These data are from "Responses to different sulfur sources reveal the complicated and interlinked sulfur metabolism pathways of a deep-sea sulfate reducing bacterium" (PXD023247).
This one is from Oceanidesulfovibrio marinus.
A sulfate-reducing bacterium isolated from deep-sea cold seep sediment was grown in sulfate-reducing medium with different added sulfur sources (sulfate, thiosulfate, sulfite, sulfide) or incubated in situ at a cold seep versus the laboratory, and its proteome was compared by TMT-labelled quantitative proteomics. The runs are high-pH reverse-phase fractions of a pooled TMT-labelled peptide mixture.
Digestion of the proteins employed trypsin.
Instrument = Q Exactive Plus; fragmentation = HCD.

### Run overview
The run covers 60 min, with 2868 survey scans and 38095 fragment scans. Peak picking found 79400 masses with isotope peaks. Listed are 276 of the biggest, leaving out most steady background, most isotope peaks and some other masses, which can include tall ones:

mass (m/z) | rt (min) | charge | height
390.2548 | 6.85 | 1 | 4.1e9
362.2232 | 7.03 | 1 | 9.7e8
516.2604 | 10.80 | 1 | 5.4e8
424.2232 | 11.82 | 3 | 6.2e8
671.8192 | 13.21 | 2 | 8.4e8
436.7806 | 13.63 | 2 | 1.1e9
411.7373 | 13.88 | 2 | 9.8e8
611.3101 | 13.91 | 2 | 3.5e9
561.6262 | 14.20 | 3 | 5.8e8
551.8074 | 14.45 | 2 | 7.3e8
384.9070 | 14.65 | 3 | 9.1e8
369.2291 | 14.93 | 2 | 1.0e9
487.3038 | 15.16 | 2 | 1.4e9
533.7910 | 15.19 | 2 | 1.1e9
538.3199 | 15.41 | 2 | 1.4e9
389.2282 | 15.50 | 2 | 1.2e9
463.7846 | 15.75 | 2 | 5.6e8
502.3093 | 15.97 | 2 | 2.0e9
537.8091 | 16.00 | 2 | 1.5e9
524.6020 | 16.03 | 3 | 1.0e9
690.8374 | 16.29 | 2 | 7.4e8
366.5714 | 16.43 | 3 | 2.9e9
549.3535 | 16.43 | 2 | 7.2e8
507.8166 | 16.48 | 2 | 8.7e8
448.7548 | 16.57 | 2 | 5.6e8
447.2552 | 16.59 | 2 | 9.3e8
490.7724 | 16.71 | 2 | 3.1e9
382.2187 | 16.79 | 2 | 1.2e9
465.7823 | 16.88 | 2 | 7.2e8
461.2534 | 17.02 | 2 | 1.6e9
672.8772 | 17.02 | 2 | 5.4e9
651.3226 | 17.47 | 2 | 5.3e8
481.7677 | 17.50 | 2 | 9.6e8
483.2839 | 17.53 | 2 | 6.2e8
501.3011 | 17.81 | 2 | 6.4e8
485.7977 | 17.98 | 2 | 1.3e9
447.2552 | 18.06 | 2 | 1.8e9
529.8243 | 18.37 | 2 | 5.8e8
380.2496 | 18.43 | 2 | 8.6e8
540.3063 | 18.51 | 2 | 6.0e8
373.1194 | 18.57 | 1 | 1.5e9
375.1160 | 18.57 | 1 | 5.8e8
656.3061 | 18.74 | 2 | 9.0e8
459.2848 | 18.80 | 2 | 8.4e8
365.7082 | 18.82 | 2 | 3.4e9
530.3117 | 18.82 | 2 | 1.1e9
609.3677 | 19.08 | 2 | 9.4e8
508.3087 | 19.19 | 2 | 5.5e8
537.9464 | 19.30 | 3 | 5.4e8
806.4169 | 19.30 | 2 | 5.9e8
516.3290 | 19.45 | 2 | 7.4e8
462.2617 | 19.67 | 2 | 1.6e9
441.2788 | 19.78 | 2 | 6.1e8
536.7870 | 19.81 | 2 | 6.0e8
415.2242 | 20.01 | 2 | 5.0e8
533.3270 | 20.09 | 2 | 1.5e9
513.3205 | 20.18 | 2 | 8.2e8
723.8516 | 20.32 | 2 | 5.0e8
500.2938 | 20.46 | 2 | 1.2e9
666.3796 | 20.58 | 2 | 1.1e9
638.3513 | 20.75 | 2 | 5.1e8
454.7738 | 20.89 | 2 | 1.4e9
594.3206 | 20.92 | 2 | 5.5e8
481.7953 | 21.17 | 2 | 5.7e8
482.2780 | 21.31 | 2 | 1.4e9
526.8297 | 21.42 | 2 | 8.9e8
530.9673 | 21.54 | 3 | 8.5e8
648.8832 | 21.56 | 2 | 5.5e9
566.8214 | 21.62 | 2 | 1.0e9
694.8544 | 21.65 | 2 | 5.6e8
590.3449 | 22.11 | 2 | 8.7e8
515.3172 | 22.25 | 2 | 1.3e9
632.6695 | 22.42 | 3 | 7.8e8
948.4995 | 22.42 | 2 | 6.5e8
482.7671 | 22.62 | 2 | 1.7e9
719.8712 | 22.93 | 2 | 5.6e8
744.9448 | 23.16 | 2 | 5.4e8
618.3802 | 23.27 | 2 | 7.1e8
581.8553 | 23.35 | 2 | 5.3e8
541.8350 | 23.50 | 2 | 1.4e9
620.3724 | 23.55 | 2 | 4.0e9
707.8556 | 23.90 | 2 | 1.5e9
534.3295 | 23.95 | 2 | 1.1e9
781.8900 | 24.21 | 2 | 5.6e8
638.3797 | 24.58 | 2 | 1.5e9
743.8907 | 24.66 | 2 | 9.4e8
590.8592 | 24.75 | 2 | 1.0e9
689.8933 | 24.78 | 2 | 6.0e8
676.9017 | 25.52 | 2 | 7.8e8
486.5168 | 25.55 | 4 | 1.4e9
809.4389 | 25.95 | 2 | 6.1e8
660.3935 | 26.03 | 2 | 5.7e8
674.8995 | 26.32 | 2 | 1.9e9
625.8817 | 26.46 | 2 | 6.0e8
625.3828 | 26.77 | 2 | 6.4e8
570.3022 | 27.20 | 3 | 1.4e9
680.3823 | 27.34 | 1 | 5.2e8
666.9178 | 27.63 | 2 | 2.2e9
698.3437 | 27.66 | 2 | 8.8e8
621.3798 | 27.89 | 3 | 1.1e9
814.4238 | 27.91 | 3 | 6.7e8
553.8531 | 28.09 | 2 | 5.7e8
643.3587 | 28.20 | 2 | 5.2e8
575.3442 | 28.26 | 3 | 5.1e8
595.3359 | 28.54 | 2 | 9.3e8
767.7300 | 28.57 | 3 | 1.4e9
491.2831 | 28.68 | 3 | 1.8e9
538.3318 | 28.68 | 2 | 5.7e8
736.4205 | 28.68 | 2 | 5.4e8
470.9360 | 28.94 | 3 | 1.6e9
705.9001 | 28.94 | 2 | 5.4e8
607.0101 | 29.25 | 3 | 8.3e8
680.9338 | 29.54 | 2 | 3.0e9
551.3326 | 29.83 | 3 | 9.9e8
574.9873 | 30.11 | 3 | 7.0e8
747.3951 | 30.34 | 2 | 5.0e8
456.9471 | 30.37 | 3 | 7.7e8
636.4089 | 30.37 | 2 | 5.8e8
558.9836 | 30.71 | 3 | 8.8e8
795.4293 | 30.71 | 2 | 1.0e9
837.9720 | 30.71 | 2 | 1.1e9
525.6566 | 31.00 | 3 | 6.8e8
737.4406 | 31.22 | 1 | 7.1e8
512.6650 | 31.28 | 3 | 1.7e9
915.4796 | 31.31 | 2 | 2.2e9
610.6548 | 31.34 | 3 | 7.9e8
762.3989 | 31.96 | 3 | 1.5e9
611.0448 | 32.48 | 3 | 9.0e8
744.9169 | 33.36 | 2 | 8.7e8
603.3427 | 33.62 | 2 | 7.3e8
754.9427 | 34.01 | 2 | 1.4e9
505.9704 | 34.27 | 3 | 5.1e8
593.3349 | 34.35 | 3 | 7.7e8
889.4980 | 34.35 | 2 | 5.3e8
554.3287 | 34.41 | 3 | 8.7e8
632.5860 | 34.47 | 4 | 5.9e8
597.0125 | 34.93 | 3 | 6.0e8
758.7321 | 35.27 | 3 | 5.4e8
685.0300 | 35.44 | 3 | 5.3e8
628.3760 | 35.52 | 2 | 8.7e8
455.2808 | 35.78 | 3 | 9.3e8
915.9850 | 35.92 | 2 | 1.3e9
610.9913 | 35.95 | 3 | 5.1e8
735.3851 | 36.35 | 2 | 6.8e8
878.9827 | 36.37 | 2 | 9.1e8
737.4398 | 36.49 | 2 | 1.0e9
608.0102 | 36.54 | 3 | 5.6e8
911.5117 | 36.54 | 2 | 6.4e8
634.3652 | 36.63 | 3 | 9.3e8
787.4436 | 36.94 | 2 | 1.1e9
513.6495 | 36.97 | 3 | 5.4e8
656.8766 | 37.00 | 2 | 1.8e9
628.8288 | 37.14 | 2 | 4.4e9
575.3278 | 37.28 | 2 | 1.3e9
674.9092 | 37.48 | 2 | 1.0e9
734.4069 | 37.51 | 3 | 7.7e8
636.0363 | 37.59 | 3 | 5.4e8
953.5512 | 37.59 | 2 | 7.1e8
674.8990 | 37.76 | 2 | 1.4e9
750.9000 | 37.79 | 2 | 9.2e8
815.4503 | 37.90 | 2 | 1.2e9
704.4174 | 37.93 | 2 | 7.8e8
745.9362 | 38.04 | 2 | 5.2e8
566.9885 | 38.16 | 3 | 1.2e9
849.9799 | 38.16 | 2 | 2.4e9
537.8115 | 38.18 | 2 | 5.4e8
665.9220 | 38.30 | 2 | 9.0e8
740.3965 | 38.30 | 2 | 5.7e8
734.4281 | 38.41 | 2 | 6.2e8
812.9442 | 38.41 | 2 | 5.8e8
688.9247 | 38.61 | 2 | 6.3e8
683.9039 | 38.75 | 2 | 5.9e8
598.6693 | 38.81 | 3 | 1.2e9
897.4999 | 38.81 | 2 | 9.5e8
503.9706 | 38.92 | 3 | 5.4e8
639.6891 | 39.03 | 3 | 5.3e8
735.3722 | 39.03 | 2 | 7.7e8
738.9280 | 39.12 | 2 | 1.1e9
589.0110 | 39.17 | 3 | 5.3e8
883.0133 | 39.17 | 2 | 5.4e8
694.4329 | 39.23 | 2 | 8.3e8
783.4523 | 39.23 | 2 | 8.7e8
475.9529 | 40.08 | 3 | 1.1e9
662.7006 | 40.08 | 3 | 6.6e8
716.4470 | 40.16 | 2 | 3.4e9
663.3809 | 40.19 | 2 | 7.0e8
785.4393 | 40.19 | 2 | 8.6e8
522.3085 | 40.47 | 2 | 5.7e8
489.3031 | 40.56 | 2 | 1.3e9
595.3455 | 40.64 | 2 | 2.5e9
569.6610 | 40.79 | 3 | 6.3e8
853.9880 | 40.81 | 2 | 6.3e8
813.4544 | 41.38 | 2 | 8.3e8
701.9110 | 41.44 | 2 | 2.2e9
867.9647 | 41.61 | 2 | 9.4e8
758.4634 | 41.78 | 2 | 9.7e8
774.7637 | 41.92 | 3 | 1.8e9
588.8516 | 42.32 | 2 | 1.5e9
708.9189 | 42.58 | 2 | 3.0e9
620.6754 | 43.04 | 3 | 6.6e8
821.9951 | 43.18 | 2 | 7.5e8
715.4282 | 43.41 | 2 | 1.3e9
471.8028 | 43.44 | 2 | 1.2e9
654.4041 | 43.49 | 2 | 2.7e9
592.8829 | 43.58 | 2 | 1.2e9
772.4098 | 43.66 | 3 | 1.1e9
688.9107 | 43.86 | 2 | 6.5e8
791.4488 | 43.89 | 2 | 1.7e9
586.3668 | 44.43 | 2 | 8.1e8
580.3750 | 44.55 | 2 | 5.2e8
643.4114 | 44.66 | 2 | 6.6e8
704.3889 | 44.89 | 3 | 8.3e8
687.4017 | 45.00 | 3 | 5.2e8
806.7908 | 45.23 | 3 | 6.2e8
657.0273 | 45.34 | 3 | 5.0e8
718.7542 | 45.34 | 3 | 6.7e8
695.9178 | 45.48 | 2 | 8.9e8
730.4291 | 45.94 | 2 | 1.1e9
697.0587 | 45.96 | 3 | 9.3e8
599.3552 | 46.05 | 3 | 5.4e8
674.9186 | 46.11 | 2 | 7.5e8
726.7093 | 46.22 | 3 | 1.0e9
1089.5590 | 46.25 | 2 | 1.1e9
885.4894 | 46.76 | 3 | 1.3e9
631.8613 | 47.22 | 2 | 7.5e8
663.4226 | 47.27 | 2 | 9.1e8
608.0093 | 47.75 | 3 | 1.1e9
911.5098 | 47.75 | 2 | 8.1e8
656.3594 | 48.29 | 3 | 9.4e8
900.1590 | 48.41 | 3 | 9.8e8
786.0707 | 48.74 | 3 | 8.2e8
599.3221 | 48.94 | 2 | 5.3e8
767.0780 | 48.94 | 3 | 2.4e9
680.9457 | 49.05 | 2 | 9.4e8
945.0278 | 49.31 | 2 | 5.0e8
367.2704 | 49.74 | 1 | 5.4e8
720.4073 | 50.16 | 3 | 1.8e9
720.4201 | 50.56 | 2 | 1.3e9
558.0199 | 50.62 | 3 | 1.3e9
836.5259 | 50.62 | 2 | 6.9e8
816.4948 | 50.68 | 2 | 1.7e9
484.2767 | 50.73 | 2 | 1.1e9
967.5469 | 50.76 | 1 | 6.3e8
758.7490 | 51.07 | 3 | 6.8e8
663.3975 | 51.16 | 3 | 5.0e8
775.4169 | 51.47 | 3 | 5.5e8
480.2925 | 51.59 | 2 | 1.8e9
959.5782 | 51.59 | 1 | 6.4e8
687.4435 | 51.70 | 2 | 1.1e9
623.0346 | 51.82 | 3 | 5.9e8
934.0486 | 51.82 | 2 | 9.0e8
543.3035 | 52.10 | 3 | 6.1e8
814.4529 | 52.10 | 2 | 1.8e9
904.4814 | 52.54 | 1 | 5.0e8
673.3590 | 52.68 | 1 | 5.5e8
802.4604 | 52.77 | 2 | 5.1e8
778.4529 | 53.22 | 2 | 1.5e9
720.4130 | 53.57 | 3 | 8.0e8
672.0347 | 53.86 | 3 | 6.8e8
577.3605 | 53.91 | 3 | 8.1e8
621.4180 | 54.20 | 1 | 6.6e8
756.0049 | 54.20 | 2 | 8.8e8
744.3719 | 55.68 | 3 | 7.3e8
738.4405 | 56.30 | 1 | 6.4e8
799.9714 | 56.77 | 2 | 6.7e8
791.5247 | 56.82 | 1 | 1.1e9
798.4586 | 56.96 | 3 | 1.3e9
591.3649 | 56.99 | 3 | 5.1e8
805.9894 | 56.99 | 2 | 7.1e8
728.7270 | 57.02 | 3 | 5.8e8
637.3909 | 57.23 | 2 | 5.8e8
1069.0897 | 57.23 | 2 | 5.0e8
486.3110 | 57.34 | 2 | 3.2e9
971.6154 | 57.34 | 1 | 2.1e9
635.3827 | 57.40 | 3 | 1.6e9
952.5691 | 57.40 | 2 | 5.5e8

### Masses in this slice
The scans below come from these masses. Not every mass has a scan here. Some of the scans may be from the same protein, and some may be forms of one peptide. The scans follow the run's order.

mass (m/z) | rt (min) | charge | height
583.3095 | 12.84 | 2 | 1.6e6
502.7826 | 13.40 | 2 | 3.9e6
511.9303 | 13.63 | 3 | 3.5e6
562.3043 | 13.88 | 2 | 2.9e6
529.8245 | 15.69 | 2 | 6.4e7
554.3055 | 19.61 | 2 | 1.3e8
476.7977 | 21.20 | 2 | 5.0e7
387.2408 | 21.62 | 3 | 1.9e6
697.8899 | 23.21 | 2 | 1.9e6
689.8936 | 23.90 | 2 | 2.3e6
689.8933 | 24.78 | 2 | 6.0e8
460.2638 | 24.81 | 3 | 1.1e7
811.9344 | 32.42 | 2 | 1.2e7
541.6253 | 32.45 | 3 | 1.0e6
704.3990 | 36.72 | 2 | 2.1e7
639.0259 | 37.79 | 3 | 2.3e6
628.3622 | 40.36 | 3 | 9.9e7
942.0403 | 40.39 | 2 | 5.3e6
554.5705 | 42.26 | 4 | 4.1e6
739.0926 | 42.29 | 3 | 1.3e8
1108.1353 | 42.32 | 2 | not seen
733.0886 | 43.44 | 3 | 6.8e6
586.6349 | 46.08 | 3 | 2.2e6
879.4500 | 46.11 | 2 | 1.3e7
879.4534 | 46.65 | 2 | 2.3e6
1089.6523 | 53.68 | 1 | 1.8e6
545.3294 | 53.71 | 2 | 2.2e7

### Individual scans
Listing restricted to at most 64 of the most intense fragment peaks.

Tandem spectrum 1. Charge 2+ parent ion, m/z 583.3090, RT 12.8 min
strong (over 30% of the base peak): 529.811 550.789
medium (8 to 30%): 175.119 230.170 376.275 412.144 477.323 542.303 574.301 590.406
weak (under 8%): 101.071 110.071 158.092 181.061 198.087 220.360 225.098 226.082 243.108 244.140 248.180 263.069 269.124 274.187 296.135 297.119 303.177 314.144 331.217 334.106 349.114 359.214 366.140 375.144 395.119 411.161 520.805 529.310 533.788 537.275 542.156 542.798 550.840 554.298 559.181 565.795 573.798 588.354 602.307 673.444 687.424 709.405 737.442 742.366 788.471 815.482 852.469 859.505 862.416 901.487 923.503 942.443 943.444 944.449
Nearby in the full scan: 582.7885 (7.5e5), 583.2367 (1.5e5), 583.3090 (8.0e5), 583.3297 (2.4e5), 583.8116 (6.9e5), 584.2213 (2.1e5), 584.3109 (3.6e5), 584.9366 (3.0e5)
Peak assignments: 376.275 y1 +K[TMT6plex], 477.323 y2 +T, 590.406 y3 +L, 737.442 y4 +M[Oxidation], 852.469 y5 +D, 923.503 y6 +A, 243.108 b2 +QN, 314.144 b3 +A, 673.444 y4-CH4SO, 788.471 y5-CH4SO, 859.505 y6-CH4SO, 225.098 b2-H2O, 226.082 b2-NH3, 296.135 b3-H2O, 297.119 b3-NH3, 411.161 b4-H2O, 412.144 b4-NH3, 559.181 b5-NH3, 101.071 a1, 574.301 prec-H2O++, 334.106 int ADM[Oxidation], 230.170 intact tag
Proposed peptide: QNADM[Oxidation]LTK[TMT6plex] [confident]

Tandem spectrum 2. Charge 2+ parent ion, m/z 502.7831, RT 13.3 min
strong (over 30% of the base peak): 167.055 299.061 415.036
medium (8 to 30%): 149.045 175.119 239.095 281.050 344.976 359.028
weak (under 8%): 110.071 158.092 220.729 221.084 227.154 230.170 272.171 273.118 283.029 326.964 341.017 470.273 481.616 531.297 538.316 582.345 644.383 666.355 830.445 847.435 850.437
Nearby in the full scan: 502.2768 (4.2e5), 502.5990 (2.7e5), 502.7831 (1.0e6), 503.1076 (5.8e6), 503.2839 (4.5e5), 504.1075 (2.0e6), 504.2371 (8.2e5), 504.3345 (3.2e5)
Peak assignments: 175.119 y1 +R, 531.297 b3 +[TMT6plex]-TAE, 644.383 b4 +L, 830.445 b6 +AD, 158.092 y1-NH3, 273.118 y2-NH3, 230.170 intact tag
Proposed peptide: [TMT6plex]-TAELADR [probable]

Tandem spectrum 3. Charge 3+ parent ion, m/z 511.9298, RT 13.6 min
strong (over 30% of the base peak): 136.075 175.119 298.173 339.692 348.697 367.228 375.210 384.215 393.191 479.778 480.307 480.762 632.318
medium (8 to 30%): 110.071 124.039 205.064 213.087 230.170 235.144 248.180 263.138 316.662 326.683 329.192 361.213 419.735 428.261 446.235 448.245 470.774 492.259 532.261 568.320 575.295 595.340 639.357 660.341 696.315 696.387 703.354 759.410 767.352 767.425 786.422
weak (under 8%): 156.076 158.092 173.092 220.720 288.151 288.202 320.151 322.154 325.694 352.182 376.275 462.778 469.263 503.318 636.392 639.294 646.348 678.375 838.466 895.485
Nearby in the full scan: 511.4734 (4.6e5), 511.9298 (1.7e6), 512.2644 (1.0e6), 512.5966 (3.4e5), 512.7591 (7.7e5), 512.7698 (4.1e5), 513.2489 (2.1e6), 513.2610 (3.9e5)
Peak assignments: 175.119 y1 +R, 322.154 y2 +M[Oxidation], 393.191 y3 +A, 492.259 y4 +V, 639.294 y5 +M[Oxidation], 320.151 y5++, 696.315 y6 +G, 767.352 y7 +A, 367.228 b1 +[TMT6plex]-H, 595.340 b3 +ID, 298.173 b3++, 696.387 b4 +T, 348.697 b4++, 767.425 b5 +A, 384.215 b5++, 838.466 b6 +A, 419.735 b6++, 895.485 b7 +G, 448.245 b7++, 158.092 y1-NH3, 329.192 y3-CH4SO, 428.261 y4-CH4SO, 575.295 y5-CH4SO, 288.151 y5-CH4SO++, 632.318 y6-CH4SO, 703.354 y7-CH4SO, 678.375 b4-H2O, 339.692 b4-H2O++, 375.210 b5-H2O++, 173.092 int TA, 205.064 int GM[Oxidation], 110.071 H immonium, 230.170 intact tag
Proposed peptide: [TMT6plex]-HIDTAAGM[Oxidation]VAM[Oxidation]R [confident]

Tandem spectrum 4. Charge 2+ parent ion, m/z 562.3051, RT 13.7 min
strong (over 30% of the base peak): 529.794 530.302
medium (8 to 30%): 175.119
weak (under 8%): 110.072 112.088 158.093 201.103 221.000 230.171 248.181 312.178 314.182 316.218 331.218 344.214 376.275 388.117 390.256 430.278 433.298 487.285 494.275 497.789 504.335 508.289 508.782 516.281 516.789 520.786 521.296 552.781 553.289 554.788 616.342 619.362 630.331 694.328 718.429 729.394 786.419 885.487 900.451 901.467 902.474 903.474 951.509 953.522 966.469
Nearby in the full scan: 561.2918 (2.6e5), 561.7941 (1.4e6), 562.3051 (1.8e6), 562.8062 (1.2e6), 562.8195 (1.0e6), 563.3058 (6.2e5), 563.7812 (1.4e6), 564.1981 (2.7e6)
Peak assignments: 175.119 y1 +R, 430.278 y4 +VGV, 331.218 b1 +[TMT6plex]-T, 694.328 b4 +SM[Oxidation]E, 158.093 y1-NH3, 314.182 y3-NH3, 729.394 y7-CH4SO, 630.331 b4-CH4SO, 786.419 b6-CH4SO, 885.487 b7-CH4SO, 390.256 a2, 530.302 prec-CH4SO++, 553.289 prec-H2O++, 112.088 R-NH3 immonium, 230.171 intact tag
Proposed peptide: [TMT6plex]-TSM[Oxidation]EVGVR [probable]

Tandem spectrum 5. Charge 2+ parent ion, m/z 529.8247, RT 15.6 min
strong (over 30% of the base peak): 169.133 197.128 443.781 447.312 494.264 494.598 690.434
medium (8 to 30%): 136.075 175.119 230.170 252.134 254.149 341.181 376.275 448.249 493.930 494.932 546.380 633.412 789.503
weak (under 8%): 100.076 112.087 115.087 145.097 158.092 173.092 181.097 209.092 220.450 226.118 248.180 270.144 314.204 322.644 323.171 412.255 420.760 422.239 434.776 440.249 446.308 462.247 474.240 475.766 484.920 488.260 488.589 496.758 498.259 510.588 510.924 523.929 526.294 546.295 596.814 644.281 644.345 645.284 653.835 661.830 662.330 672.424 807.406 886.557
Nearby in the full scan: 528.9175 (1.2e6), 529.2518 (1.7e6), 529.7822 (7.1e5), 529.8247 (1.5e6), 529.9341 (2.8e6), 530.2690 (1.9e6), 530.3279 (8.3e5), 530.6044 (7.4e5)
Peak assignments: 376.275 y1 +K[TMT6plex], 447.312 y2 +A, 546.380 y3 +V, 633.412 y4 +S, 690.434 y5 +G, 789.503 y6 +V, 886.557 y7 +P, 443.781 y7++, 173.092 b2 +AT, 270.144 b3 +P, 672.424 y5-H2O, 434.776 y7-H2O++, 252.134 b3-H2O, 145.097 a2, 254.149 int PVG, 341.181 int PVGS, 440.249 int PVGSV, 230.170 intact tag
Proposed peptide: ATPVGSVAK[TMT6plex] [confident]

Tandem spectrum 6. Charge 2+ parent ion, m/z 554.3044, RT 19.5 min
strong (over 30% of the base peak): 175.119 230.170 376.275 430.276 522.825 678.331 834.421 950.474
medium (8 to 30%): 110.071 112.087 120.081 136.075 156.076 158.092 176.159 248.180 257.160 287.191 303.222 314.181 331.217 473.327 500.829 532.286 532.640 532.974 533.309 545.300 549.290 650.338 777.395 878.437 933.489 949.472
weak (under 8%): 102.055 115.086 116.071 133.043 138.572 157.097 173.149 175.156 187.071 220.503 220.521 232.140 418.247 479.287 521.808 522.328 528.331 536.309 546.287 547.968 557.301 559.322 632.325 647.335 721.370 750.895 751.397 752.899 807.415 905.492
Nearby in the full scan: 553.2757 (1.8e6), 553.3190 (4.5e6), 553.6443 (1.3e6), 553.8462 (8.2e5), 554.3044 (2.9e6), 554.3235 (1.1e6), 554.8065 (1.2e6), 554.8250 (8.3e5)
Compared with scan 4, the neutral mass is about 16.00 Da lighter. Shared peaks include scan 4's b1, y1 and y4. Shifted by that mass: scan 4's b4 to 678.331.
Peak assignments: 175.119 y1 +R, 430.276 y4 +VGV, 559.322 y5 +E, 331.217 b1 +[TMT6plex]-T, 418.247 b2 +S, 549.290 b3 +M, 678.331 b4 +E, 777.395 b5 +V, 834.421 b6 +G, 933.489 b7 +V, 158.092 y1-NH3, 257.160 y2-NH3, 314.181 y3-NH3, 303.222 a1, 650.338 a4, 905.492 a7, 545.300 prec-H2O++, 102.055 E immonium, 112.087 R-NH3 immonium, 230.170 intact tag
Proposed peptide: [TMT6plex]-TSMEVGVR [confident]

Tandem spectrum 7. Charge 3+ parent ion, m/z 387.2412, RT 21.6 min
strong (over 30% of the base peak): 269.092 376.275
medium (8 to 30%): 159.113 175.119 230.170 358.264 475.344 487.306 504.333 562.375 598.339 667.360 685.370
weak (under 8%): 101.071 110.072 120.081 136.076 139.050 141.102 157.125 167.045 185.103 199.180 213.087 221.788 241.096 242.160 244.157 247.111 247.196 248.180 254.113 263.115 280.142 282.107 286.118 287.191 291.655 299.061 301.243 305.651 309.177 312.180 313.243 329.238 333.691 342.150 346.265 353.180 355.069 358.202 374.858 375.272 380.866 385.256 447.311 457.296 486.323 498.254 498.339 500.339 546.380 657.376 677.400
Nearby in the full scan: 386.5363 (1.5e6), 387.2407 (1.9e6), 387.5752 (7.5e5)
Peak assignments: 376.275 y1 +K[TMT6plex], 475.344 y2 +V, 562.375 y3 +S, 677.400 y4 +D, 287.191 b1 +[TMT6plex]-G, 598.339 b4 +VPD, 685.370 b5 +S, 667.360 b5-H2O, 358.264 a2, 657.376 a5, 213.087 int PD, 230.170 intact tag
Proposed peptide: [TMT6plex]-GVPDSVK[TMT6plex] [probable]

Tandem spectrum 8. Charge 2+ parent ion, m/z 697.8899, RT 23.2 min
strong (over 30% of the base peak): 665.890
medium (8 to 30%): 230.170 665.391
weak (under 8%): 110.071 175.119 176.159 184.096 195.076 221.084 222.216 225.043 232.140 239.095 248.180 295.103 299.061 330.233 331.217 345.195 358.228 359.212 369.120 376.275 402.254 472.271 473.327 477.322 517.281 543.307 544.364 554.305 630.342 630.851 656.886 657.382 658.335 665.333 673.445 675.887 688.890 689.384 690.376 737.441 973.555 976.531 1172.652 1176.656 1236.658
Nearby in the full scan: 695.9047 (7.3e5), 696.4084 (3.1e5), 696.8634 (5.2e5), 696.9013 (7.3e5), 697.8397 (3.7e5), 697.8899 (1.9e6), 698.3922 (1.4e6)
Against scan 1, this peptide measures about 229.16 Da heavier. Recurring here: scan 1's y1, y2 and y4. Moved by the same mass: that scan's b2 to 472.271, b3 to 543.307.
Peak assignments: 376.275 y1 +K[TMT6plex], 477.322 y2 +T, 737.441 y4 +M[Oxidation]L, 358.228 b1 +[TMT6plex]-Q, 472.271 b2 +N, 543.307 b3 +A, 658.335 b4 +D, 673.445 y4-CH4SO, 973.555 y7-CH4SO, 330.233 a1, 630.342 a4, 665.890 prec-CH4SO++, 230.170 intact tag
Proposed peptide: [TMT6plex]-QNADM[Oxidation]LTK[TMT6plex] [probable]

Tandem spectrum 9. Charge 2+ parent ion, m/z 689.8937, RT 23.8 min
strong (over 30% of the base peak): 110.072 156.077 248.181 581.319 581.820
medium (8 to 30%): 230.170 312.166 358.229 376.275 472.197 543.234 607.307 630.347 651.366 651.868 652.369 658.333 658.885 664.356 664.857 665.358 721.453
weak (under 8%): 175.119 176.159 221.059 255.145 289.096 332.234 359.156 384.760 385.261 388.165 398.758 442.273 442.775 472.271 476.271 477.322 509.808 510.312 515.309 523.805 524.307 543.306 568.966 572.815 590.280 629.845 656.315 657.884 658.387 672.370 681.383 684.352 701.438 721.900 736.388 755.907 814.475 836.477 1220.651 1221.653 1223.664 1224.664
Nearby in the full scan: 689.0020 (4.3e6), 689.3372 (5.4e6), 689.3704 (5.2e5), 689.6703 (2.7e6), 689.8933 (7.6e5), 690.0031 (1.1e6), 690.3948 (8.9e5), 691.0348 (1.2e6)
Against scan 8, the neutral mass is about 15.99 Da lighter. Recurring here: that scan's b1, b2, b3, b4, y1 and y2. Shifted by that mass: scan 8's y4 to 721.453.
Peak assignments: 376.275 y1 +K[TMT6plex], 477.322 y2 +T, 721.453 y4 +ML, 836.477 y5 +D, 358.229 b1 +[TMT6plex]-Q, 472.271 b2 +N, 543.306 b3 +A, 658.333 b4 +D, 515.309 a3, 681.383 prec-NH3++, 230.170 intact tag
Proposed peptide: [TMT6plex]-QNADMLTK[TMT6plex] [probable]

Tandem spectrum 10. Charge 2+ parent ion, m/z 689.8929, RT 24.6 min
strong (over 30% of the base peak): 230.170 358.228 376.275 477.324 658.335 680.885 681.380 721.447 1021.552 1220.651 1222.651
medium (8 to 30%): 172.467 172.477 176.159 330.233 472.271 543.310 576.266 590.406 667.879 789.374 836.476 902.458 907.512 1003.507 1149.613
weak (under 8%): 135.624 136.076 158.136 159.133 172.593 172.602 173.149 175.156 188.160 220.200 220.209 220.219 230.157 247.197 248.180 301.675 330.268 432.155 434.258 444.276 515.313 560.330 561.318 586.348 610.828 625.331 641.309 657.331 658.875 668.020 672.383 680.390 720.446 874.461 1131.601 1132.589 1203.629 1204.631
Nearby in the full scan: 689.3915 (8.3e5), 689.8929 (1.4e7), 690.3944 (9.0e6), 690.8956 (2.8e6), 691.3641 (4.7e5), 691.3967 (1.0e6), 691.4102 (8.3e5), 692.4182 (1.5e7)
Same precursor as scan 9. Shared peaks include scan 9's b1, b2, b3, b4, y1, y2, y4 and y5.
Peak assignments: 376.275 y1 +K[TMT6plex], 477.324 y2 +T, 590.406 y3 +L, 721.447 y4 +M, 836.476 y5 +D, 907.512 y6 +A, 1021.552 y7 +N, 358.228 b1 +[TMT6plex]-Q, 472.271 b2 +N, 543.310 b3 +A, 658.335 b4 +D, 789.374 b5 +M, 902.458 b6 +L, 1003.507 b7 +T, 641.309 b4-NH3, 330.233 a1, 444.276 a2, 515.313 a3, 874.461 a6, 680.885 prec-H2O++, 681.380 prec-NH3++, 432.155 int NADM, 230.170 intact tag
Proposed peptide: [TMT6plex]-QNADMLTK[TMT6plex] [confident]

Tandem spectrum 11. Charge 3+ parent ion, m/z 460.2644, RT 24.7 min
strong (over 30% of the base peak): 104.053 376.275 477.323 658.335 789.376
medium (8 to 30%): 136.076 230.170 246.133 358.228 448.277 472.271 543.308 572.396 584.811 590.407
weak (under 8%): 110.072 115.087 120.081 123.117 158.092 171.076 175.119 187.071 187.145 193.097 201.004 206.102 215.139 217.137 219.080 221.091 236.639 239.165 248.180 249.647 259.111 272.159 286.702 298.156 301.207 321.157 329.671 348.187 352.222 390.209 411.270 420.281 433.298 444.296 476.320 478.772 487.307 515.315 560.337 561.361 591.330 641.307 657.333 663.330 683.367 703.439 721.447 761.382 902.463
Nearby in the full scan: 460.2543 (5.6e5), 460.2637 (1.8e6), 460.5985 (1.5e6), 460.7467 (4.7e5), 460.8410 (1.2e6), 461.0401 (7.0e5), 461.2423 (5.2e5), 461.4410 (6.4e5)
Same neutral mass as scan 10, in a different charge state and at about the same time. Shared peaks include that scan's b3, b4, b5, b6, y1, y2, y3 and y4.
Peak assignments: 376.275 y1 +K[TMT6plex], 477.323 y2 +T, 239.165 y2++, 590.407 y3 +L, 721.447 y4 +M, 358.228 b1 +[TMT6plex]-Q, 472.271 b2 +N, 543.308 b3 +A, 658.335 b4 +D, 789.376 b5 +M, 902.463 b6 +L, 572.396 y3-H2O, 286.702 y3-H2O++, 703.439 y4-H2O, 352.222 y4-H2O++, 641.307 b4-NH3, 515.315 a3, 761.382 a5, 187.071 int AD, 187.145 int LT-CO, 215.139 int LT, 104.053 M immonium, 230.170 intact tag
Proposed peptide: [TMT6plex]-QNADMLTK[TMT6plex] [confident]

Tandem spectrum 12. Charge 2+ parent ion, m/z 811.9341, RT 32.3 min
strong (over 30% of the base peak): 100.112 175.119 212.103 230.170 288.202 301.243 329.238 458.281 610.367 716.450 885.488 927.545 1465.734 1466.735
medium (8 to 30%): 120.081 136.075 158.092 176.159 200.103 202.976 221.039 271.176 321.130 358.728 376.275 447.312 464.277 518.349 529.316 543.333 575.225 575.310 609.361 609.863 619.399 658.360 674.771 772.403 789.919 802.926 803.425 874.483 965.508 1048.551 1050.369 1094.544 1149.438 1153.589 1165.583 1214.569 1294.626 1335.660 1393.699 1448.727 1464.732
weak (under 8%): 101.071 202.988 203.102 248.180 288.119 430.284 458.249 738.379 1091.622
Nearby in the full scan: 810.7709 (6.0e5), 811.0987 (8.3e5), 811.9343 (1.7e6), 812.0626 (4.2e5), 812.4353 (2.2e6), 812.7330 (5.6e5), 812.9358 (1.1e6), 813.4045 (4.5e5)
Peak assignments: 175.119 y1 +R, 288.202 y2 +I, 575.310 y5 +TGE, 738.379 y6 +Y, 965.508 y8 +NL, 1094.544 y9 +E, 1165.583 y10 +A, 1294.626 y11 +E, 329.238 b1 +[TMT6plex]-V, 458.281 b2 +E, 529.316 b3 +A, 658.360 b4 +E, 772.403 b5 +N, 885.488 b6 +L, 1048.551 b7 +Y, 1335.660 b10 +TGE, 158.092 y1-NH3, 271.176 y2-NH3, 301.243 a1, 430.284 a2, 802.926 prec-H2O++, 803.425 prec-NH3++, 288.119 int TGE, 136.075 Y immonium, 230.170 intact tag
Proposed peptide: [TMT6plex]-VEAENLYTGEIR [confident]

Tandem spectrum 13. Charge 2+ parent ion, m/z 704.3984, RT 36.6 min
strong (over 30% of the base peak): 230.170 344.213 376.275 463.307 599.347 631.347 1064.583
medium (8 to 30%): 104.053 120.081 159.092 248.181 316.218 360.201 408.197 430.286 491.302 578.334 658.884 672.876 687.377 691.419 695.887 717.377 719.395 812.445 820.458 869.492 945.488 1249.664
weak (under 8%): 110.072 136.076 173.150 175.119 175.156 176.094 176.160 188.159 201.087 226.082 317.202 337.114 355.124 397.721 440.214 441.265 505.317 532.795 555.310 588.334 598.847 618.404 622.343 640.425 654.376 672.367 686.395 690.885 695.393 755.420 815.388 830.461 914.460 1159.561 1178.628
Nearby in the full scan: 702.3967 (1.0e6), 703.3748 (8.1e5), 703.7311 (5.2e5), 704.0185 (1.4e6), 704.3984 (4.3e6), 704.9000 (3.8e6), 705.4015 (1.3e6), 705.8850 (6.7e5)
Peak assignments: 376.275 y1 +K[TMT6plex], 463.307 y2 +S, 578.334 y3 +D, 691.419 y4 +L, 820.458 y5 +Q[Deamidated], 1064.583 y7 +PF, 532.795 y7++, 344.213 b1 +[TMT6plex]-N, 441.265 b2 +P, 588.334 b3 +F, 717.377 b4 +Q[Deamidated], 830.461 b5 +L, 945.488 b6 +D, 812.445 b5-H2O, 316.218 a1, 695.393 prec-H2O++, 695.887 prec-NH3++, 120.081 F immonium, 230.170 intact tag
Proposed peptide: [TMT6plex]-NPFQ[Deamidated]LDSK[TMT6plex] [confident]

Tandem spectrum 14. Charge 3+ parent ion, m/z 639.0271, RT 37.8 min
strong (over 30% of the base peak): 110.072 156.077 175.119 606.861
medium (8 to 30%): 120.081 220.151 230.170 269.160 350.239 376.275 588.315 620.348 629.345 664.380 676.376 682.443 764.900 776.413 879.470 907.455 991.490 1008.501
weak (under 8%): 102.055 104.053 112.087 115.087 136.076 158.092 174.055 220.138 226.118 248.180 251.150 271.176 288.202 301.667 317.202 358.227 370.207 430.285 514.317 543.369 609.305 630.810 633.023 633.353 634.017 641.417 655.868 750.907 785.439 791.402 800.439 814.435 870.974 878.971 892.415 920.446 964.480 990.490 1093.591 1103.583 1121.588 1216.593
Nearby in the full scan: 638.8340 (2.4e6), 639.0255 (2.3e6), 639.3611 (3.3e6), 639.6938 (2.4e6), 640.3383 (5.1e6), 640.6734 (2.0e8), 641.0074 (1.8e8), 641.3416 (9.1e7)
Peak assignments: 175.119 y1 +R, 288.202 y2 +L, 676.376 y5 +AW[Dioxidation]V, 791.402 y6 +D, 920.446 y7 +E, 991.490 y8 +A, 1216.593 y10 +PQ, 317.202 b1 +[TMT6plex]-S, 430.285 b2 +L, 543.369 b3 +L, 350.239 b4++ +R, 620.348 b9++, 655.868 b10++ +A, 764.900 b11++ +W[Dioxidation], 814.435 b12++ +V, 870.974 b13++ +L, 158.092 y1-NH3, 271.176 y2-NH3, 588.315 y4-NH3, 682.443 b4-NH3, 633.023 prec-H2O+++, 633.353 prec-NH3+++, 102.055 E immonium, 112.087 R-NH3 immonium, 230.170 intact tag
Proposed peptide: [TMT6plex]-SLLRPQAEDAW[Dioxidation]VLR [probable]

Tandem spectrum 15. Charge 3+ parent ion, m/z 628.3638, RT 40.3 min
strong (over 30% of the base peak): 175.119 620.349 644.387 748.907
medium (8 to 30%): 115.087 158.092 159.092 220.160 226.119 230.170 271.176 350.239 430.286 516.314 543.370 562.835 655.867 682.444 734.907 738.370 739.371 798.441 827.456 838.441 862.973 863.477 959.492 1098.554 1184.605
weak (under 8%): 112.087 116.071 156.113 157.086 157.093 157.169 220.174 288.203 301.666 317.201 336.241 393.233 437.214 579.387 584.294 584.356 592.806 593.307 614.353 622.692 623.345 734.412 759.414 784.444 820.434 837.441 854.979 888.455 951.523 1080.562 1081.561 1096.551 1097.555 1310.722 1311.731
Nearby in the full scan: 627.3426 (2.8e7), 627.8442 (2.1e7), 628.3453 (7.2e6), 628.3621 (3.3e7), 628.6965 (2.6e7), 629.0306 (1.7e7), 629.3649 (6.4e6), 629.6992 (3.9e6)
Compared with scan 14, this peptide measures about 31.99 Da lighter. Recurring here: that scan's b1, b2, b3, b4++, b9++, b10++, y1 and y2. Moved by the same mass, divided by the ion's charge: scan 14's b11++ to 748.907, b12++ to 798.441, b13++ to 854.979, y5 to 644.387, y6 to 759.414.
Peak assignments: 175.119 y1 +R, 288.203 y2 +L, 644.387 y5 +AWV, 759.414 y6 +D, 888.455 y7 +E, 959.492 y8 +A, 1184.605 y10 +PQ, 592.806 y10++, 317.201 b1 +[TMT6plex]-S, 430.286 b2 +L, 543.370 b3 +L, 350.239 b4++ +R, 562.835 b8++, 620.349 b9++ +D, 1310.722 b10 +A, 655.867 b10++, 748.907 b11++ +W, 798.441 b12++ +V, 854.979 b13++ +L, 158.092 y1-NH3, 271.176 y2-NH3, 584.294 y10-NH3++, 682.444 b4-NH3, 226.119 int PQ, 112.087 R-NH3 immonium, 159.092 W immonium, 230.170 intact tag, 593.307 y10++ M+1, 1311.731 b10 M+1
Proposed peptide: [TMT6plex]-SLLRPQAEDAWVLR [confident]

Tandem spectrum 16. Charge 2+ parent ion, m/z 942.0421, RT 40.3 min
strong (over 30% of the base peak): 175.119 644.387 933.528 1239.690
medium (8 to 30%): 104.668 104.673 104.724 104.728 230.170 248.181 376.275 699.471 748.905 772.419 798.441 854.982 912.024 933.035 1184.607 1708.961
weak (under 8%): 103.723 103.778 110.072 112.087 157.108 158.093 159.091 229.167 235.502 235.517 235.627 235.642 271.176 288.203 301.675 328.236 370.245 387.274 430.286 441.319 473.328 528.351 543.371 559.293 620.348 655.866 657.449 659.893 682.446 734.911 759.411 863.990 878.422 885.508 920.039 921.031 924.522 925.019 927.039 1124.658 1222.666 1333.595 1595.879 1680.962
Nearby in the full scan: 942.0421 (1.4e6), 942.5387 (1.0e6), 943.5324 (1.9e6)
The same neutral mass as scan 15, at another charge and at about the same time. Shared peaks include that scan's b11++, b12++, b13++, y1, y2, y5, y6 and y10.
Peak assignments: 175.119 y1 +R, 288.203 y2 +L, 387.274 y3 +V, 644.387 y5 +AW, 759.411 y6 +D, 1184.607 y10, 430.286 b2 +[TMT6plex]-SL, 543.371 b3 +L, 699.471 b4 +R, 1124.658 b8, 1239.690 b9 +D, 620.348 b9++, 655.866 b10++ +A, 748.905 b11++ +W, 1595.879 b12 +V, 798.441 b12++, 1708.961 b13 +L, 854.982 b13++, 157.108 y1-H2O, 158.093 y1-NH3, 271.176 y2-NH3, 370.245 y3-NH3, 682.446 b4-NH3, 1222.666 b9-NH3, 1680.962 a13, 933.035 prec-H2O++, 933.528 prec-NH3++, 112.087 R-NH3 immonium, 159.091 W immonium, 230.170 intact tag
Proposed peptide: [TMT6plex]-SLLRPQAEDAWVLR [confident]

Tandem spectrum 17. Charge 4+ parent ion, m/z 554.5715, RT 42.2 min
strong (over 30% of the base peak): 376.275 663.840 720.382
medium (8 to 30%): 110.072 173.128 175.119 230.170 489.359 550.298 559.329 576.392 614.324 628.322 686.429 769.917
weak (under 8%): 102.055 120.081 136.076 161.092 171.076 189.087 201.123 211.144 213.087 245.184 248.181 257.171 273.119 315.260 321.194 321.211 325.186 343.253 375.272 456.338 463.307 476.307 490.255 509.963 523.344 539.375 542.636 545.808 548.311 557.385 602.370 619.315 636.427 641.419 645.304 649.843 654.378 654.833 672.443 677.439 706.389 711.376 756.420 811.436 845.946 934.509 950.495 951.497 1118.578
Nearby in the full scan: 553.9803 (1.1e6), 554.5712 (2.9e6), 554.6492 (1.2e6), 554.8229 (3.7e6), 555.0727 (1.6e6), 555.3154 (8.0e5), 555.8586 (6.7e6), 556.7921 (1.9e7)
Peak assignments: 376.275 y1 +K[TMT6plex], 489.359 y2 +L, 245.184 y2++, 576.392 y3 +S, 677.439 y4 +T, 343.253 b1 +[TMT6plex]-L, 456.338 b2 +L, 557.385 b3 +T, 686.429 b4 +E, 1118.578 b8, 628.322 b9++ +H, 663.840 b10++ +A, 720.382 b11++ +L, 769.917 b12++ +V, 706.389 y11-NH3++, 756.420 y12-H2O++, 539.375 b3-H2O, 619.315 b9-H2O++, 654.833 b10-H2O++, 711.376 b11-H2O++, 811.436 b13-H2O++, 315.260 a1, 161.092 int TS-CO, 171.076 int TS-H2O, 173.128 int VT-CO, 189.087 int TS, 201.123 int VT, 102.055 E immonium, 110.072 H immonium, 230.170 intact tag
Proposed peptide: [TMT6plex]-LLTETSEDHALVTSLK[TMT6plex] [confident]

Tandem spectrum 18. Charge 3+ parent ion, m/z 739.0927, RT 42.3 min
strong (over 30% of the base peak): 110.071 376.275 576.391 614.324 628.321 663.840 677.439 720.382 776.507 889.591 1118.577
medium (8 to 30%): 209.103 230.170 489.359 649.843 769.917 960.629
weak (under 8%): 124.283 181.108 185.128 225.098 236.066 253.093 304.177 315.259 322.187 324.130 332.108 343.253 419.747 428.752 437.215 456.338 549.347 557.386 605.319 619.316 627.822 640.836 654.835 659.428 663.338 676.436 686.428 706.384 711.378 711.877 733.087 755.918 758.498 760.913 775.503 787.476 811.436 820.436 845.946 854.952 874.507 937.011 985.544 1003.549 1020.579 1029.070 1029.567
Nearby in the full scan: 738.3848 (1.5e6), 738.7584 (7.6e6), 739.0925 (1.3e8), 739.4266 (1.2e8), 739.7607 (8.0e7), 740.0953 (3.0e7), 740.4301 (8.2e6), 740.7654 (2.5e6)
The same neutral mass as scan 17, in a different charge state and at about the same time. Recurring here: scan 17's b9++, b10++, b11++, b12++, y1, y2, y3 and y4.
Peak assignments: 376.275 y1 +K[TMT6plex], 489.359 y2 +L, 576.391 y3 +S, 677.439 y4 +T, 776.507 y5 +V, 889.591 y6 +L, 960.629 y7 +A, 549.347 y8++ +H, 937.011 y15++, 343.253 b1 +[TMT6plex]-L, 456.338 b2 +L, 557.386 b3 +T, 686.428 b4 +E, 787.476 b5 +T, 874.507 b6 +S, 1003.549 b7 +E, 1118.577 b8 +D, 628.321 b9++ +H, 663.840 b10++ +A, 720.382 b11++ +L, 769.917 b12++ +V, 820.436 b13++ +T, 659.428 y4-H2O, 758.498 y5-H2O, 706.384 y11-NH3++, 985.544 b7-H2O, 619.316 b9-H2O++, 654.835 b10-H2O++, 711.378 b11-H2O++, 760.913 b12-H2O++, 811.436 b13-H2O++, 854.952 b14-H2O++, 315.259 a1, 733.087 prec-H2O+++, 181.108 int HA-CO, 185.128 int AL, 209.103 int HA, 225.098 int DH-CO, 253.093 int DH, 322.187 int HAL, 324.130 int DHA, 332.108 int SED, 437.215 int DHAL, 110.071 H immonium, 230.170 intact tag, 711.877 b11-H2O++ M+1
Proposed peptide: [TMT6plex]-LLTETSEDHALVTSLK[TMT6plex] [confident]

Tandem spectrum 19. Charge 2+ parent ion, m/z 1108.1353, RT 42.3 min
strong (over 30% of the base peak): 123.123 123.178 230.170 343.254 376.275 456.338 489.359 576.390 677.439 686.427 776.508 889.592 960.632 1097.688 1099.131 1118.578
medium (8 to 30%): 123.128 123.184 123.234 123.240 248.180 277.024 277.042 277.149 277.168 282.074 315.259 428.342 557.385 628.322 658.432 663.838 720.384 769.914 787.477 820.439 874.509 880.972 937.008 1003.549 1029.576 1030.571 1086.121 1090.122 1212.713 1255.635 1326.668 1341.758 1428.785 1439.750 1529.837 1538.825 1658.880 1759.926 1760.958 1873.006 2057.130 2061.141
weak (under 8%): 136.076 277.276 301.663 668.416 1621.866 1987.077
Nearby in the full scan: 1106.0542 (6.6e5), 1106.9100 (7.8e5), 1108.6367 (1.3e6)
The same neutral mass as scan 18, in a different charge state and at about the same time. The peaks in common include scan 18's y1, y2, y3, y4, y5, y6, y7 and y15++.
Peak assignments: 376.275 y1 +K[TMT6plex], 489.359 y2 +L, 576.390 y3 +S, 677.439 y4 +T, 776.508 y5 +V, 889.592 y6 +L, 960.632 y7 +A, 1097.688 y8 +H, 1212.713 y9 +D, 1341.758 y10 +E, 1428.785 y11 +S, 1529.837 y12 +T, 1658.880 y13 +E, 1759.926 y14 +T, 1873.006 y15 +L, 937.008 y15++, 343.254 b1 +[TMT6plex]-L, 456.338 b2 +L, 557.385 b3 +T, 686.427 b4 +E, 787.477 b5 +T, 874.509 b6 +S, 1003.549 b7 +E, 1118.578 b8 +D, 1255.635 b9 +H, 628.322 b9++, 1326.668 b10 +A, 663.838 b10++, 1439.750 b11 +L, 720.384 b11++, 1538.825 b12 +V, 769.914 b12++, 820.439 b13++ +T, 668.416 b4-H2O, 1621.866 b13-H2O, 315.259 a1, 428.342 a2, 658.432 a4, 1099.131 prec-H2O++, 230.170 intact tag
Proposed peptide: [TMT6plex]-LLTETSEDHALVTSLK[TMT6plex] [confident]

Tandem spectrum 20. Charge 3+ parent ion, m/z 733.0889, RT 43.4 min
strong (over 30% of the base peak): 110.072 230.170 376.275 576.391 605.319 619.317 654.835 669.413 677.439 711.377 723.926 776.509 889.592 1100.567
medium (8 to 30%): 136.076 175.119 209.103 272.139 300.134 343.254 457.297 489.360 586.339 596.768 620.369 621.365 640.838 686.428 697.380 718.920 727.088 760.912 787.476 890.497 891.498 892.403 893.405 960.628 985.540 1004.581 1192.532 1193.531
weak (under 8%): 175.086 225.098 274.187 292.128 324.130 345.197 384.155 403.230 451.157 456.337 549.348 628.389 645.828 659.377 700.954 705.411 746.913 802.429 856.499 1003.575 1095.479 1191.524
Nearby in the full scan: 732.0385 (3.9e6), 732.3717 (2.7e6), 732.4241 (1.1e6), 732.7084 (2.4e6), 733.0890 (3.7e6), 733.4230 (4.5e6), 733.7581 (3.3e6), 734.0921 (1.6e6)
Peak assignments: 376.275 y1 +K[TMT6plex], 489.360 y2 +L, 576.391 y3 +S, 677.439 y4 +T, 776.509 y5 +V, 889.592 y6 +L, 960.628 y7 +A, 549.348 y8++ +H, 343.254 b1 +[TMT6plex]-L, 456.337 b2 +L, 686.428 b4 +TE, 787.476 b5 +T, 856.499 b6 +S[Dehydrated], 985.540 b7 +E, 1100.567 b8 +D, 619.317 b9++ +H, 654.835 b10++ +A, 711.377 b11++ +L, 760.912 b12++ +V, 697.380 y11-NH3++, 645.828 b10-H2O++, 802.429 b13-H2O++, 727.088 prec-H2O+++, 209.103 int HA, 324.130 int DHA, 451.157 int S[Dehydrated]EDH, 110.072 H immonium, 230.170 intact tag
Proposed peptide: [TMT6plex]-LLTETS[Dehydrated]EDHALVTSLK[TMT6plex] [possible] or [TMT6plex]-LLTETSE[Dehydrated]DHALVTSLK[TMT6plex] [unlikely] or [TMT6plex]-LLTETSED[Dehydrated]HALVTSLK[TMT6plex] [unlikely]
These differ only in where the modification sits.

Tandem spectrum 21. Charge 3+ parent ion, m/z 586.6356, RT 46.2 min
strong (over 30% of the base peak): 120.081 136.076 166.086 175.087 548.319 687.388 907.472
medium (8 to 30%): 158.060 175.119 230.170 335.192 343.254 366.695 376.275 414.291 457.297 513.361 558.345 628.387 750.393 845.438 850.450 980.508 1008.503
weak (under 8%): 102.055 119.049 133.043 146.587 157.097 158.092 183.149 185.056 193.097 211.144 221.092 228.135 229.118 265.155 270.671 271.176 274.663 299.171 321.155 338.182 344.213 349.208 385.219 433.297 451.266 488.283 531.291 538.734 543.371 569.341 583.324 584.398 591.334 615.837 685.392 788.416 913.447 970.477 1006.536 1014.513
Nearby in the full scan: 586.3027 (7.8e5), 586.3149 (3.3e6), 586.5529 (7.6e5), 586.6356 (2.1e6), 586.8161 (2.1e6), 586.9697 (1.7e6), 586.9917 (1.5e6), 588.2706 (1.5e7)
Peak assignments: 175.119 y1 +R, 338.182 y2 +Y, 451.266 y3 +L, 548.319 y4 +P, 274.663 y4++, 750.393 y5 +W[Oxidation], 970.477 y7 +GY, 343.254 b1 +[TMT6plex]-L, 414.291 b2 +A, 513.361 b3 +V, 628.387 b4 +D, 788.416 b5 +C[Carbamidomethyl], 845.438 b6 +G, 1008.503 b7 +Y, 158.092 y1-NH3, 321.155 y2-NH3, 531.291 y4-NH3, 980.508 a7, 183.149 int PL-CO, 193.097 int GY-CO, 211.144 int PL, 221.092 int GY, 133.043 C(cam) immonium, 136.076 Y immonium, 230.170 intact tag
Proposed peptide: [TMT6plex]-LAVDC[Carbamidomethyl]GYW[Oxidation]PLYR [probable]

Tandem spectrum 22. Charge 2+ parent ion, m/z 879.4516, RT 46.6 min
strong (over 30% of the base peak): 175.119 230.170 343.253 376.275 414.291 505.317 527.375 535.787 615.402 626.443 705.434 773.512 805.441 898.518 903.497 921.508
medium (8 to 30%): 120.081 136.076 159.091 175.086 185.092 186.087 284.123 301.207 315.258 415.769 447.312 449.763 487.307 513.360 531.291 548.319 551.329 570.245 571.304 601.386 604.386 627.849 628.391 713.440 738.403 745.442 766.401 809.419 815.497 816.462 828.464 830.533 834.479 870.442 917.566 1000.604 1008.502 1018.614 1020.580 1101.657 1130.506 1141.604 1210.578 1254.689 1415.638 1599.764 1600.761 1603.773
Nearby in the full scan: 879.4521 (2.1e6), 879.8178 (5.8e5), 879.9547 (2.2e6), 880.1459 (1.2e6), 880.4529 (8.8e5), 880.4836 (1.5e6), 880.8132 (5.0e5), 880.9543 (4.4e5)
Same neutral mass as scan 21, in a different charge state and at about the same time. Shared peaks include that scan's b1, b2, b3, b4, b7, y1 and y4.
Peak assignments: 175.119 y1 +R, 548.319 y4 +PLY, 1130.506 y8, 1415.638 y11 +AVD, 343.253 b1 +[TMT6plex]-L, 414.291 b2 +A, 513.360 b3 +V, 628.391 b4 +D, 1008.502 b7 +C[Carbamidomethyl]GY, 1210.578 b8 +W[Oxidation], 531.291 y4-NH3, 315.258 a1, 870.442 prec-H2O++, 136.076 Y immonium, 159.091 W immonium, 230.170 intact tag
Proposed peptide: [TMT6plex]-LAVDC[Carbamidomethyl]GYW[Oxidation]PLYR [probable]

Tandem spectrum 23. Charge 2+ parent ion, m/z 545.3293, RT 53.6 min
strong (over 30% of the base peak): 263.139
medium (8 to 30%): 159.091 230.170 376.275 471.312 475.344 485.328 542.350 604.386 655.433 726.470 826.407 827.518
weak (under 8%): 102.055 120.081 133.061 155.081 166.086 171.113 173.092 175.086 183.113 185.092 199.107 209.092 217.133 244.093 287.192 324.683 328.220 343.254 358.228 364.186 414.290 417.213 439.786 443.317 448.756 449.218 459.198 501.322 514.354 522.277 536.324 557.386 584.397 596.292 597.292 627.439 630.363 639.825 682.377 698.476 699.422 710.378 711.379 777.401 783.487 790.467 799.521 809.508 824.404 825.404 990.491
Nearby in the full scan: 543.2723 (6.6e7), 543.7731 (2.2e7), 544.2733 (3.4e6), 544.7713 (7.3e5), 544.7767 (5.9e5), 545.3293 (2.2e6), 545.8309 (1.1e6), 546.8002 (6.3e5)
Peak assignments: 166.086 y1 +F, 263.139 y2 +P, 364.186 y3 +T, 287.192 b1 +[TMT6plex]-G, 358.228 b2 +A, 471.312 b3 +L, 542.350 b4 +A, 655.433 b5 +L, 726.470 b6 +A, 827.518 b7 +T, 417.213 y4-H2O, 809.508 b7-H2O, 443.317 a3, 514.354 a4, 627.439 a5, 698.476 a6, 799.521 a7, 536.324 prec-H2O++, 155.081 int AT-H2O, 171.113 int TP-CO, 173.092 int AT, 199.107 int TP, 120.081 F immonium, 230.170 intact tag
Proposed peptide: [TMT6plex]-GALALATPF [confident]

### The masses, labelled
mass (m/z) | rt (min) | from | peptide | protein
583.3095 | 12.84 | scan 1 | QNADM[Oxidation]LTK[TMT6plex] | nifJ
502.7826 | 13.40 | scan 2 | [TMT6plex]-TAELADR | P-type Zn(2+) transporter (A0ABX6NNJ6)
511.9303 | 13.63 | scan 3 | [TMT6plex]-HIDTAAGM[Oxidation]VAM[Oxidation]R | Acyl-CoA thioesterase (A0A6P1ZJ13)
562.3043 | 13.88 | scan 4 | [TMT6plex]-TSM[Oxidation]EVGVR | Acyl-CoA thioesterase (A0A6P1ZJ13)
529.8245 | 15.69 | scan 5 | ATPVGSVAK[TMT6plex] | nifJ
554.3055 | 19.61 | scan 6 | [TMT6plex]-TSMEVGVR | Acyl-CoA thioesterase (A0A6P1ZJ13)
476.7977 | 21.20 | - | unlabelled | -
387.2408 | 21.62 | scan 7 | [TMT6plex]-GVPDSVK[TMT6plex] | nifJ
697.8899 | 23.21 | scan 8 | [TMT6plex]-QNADM[Oxidation]LTK[TMT6plex] | nifJ
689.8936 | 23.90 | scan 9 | [TMT6plex]-QNADMLTK[TMT6plex] | nifJ
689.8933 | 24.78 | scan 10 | [TMT6plex]-QNADMLTK[TMT6plex] | nifJ
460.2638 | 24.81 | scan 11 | [TMT6plex]-QNADMLTK[TMT6plex] | nifJ
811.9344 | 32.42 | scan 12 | [TMT6plex]-VEAENLYTGEIR | Acyl-CoA thioesterase (A0A6P1ZJ13)
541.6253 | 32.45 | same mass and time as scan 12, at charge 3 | [TMT6plex]-VEAENLYTGEIR | Acyl-CoA thioesterase (A0A6P1ZJ13)
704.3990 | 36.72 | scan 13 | [TMT6plex]-NPFQ[Deamidated]LDSK[TMT6plex] | nifJ
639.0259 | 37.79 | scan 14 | [TMT6plex]-SLLRPQAEDAW[Dioxidation]VLR | P-type Zn(2+) transporter (A0ABX6NNJ6)
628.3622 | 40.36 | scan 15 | [TMT6plex]-SLLRPQAEDAWVLR | P-type Zn(2+) transporter (A0ABX6NNJ6)
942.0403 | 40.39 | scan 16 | [TMT6plex]-SLLRPQAEDAWVLR | P-type Zn(2+) transporter (A0ABX6NNJ6)
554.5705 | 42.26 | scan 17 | [TMT6plex]-LLTETSEDHALVTSLK[TMT6plex] | nifJ
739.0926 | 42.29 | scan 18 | [TMT6plex]-LLTETSEDHALVTSLK[TMT6plex] | nifJ
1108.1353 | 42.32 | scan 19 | [TMT6plex]-LLTETSEDHALVTSLK[TMT6plex] | nifJ
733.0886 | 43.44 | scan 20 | [TMT6plex]-LLTETS[Dehydrated]EDHALVTSLK[TMT6plex] (site uncertain) | nifJ
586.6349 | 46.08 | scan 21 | [TMT6plex]-LAVDC[Carbamidomethyl]GYW[Oxidation]PLYR | nifJ
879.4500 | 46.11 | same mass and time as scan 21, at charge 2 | [TMT6plex]-LAVDC[Carbamidomethyl]GYW[Oxidation]PLYR | nifJ
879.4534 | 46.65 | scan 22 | [TMT6plex]-LAVDC[Carbamidomethyl]GYW[Oxidation]PLYR | nifJ
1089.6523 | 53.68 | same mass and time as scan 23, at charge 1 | [TMT6plex]-GALALATPF | P-type Zn(2+) transporter (A0ABX6NNJ6)
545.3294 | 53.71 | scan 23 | [TMT6plex]-GALALATPF | P-type Zn(2+) transporter (A0ABX6NNJ6)

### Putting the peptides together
- Scans 1, 5, 7, 8, 9, 10, 11, 13, 17, 18, 19, 20, 21 and 22: 6 peptides of Pyruvate:ferredoxin oxidoreductase (nifJ, A0ABX6NC80). These scans cover residues 900-906, 935-958, 1008-1016, 1093-1104 and 1115-1122 of its 1219 residues.
- Scans 2, 14, 15, 16 and 23: 3 peptides of P-type Zn(2+) transporter (E8L03_08715, A0ABX6NNJ6). These scans cover residues 97-105, 184-197 and 301-307 of its 715 residues.
- Scans 3, 4, 6 and 12: 3 peptides of Acyl-CoA thioesterase (DQK91_03165, A0A6P1ZJ13). These scans cover residues 36-47 and 85-104 of its 156 residues.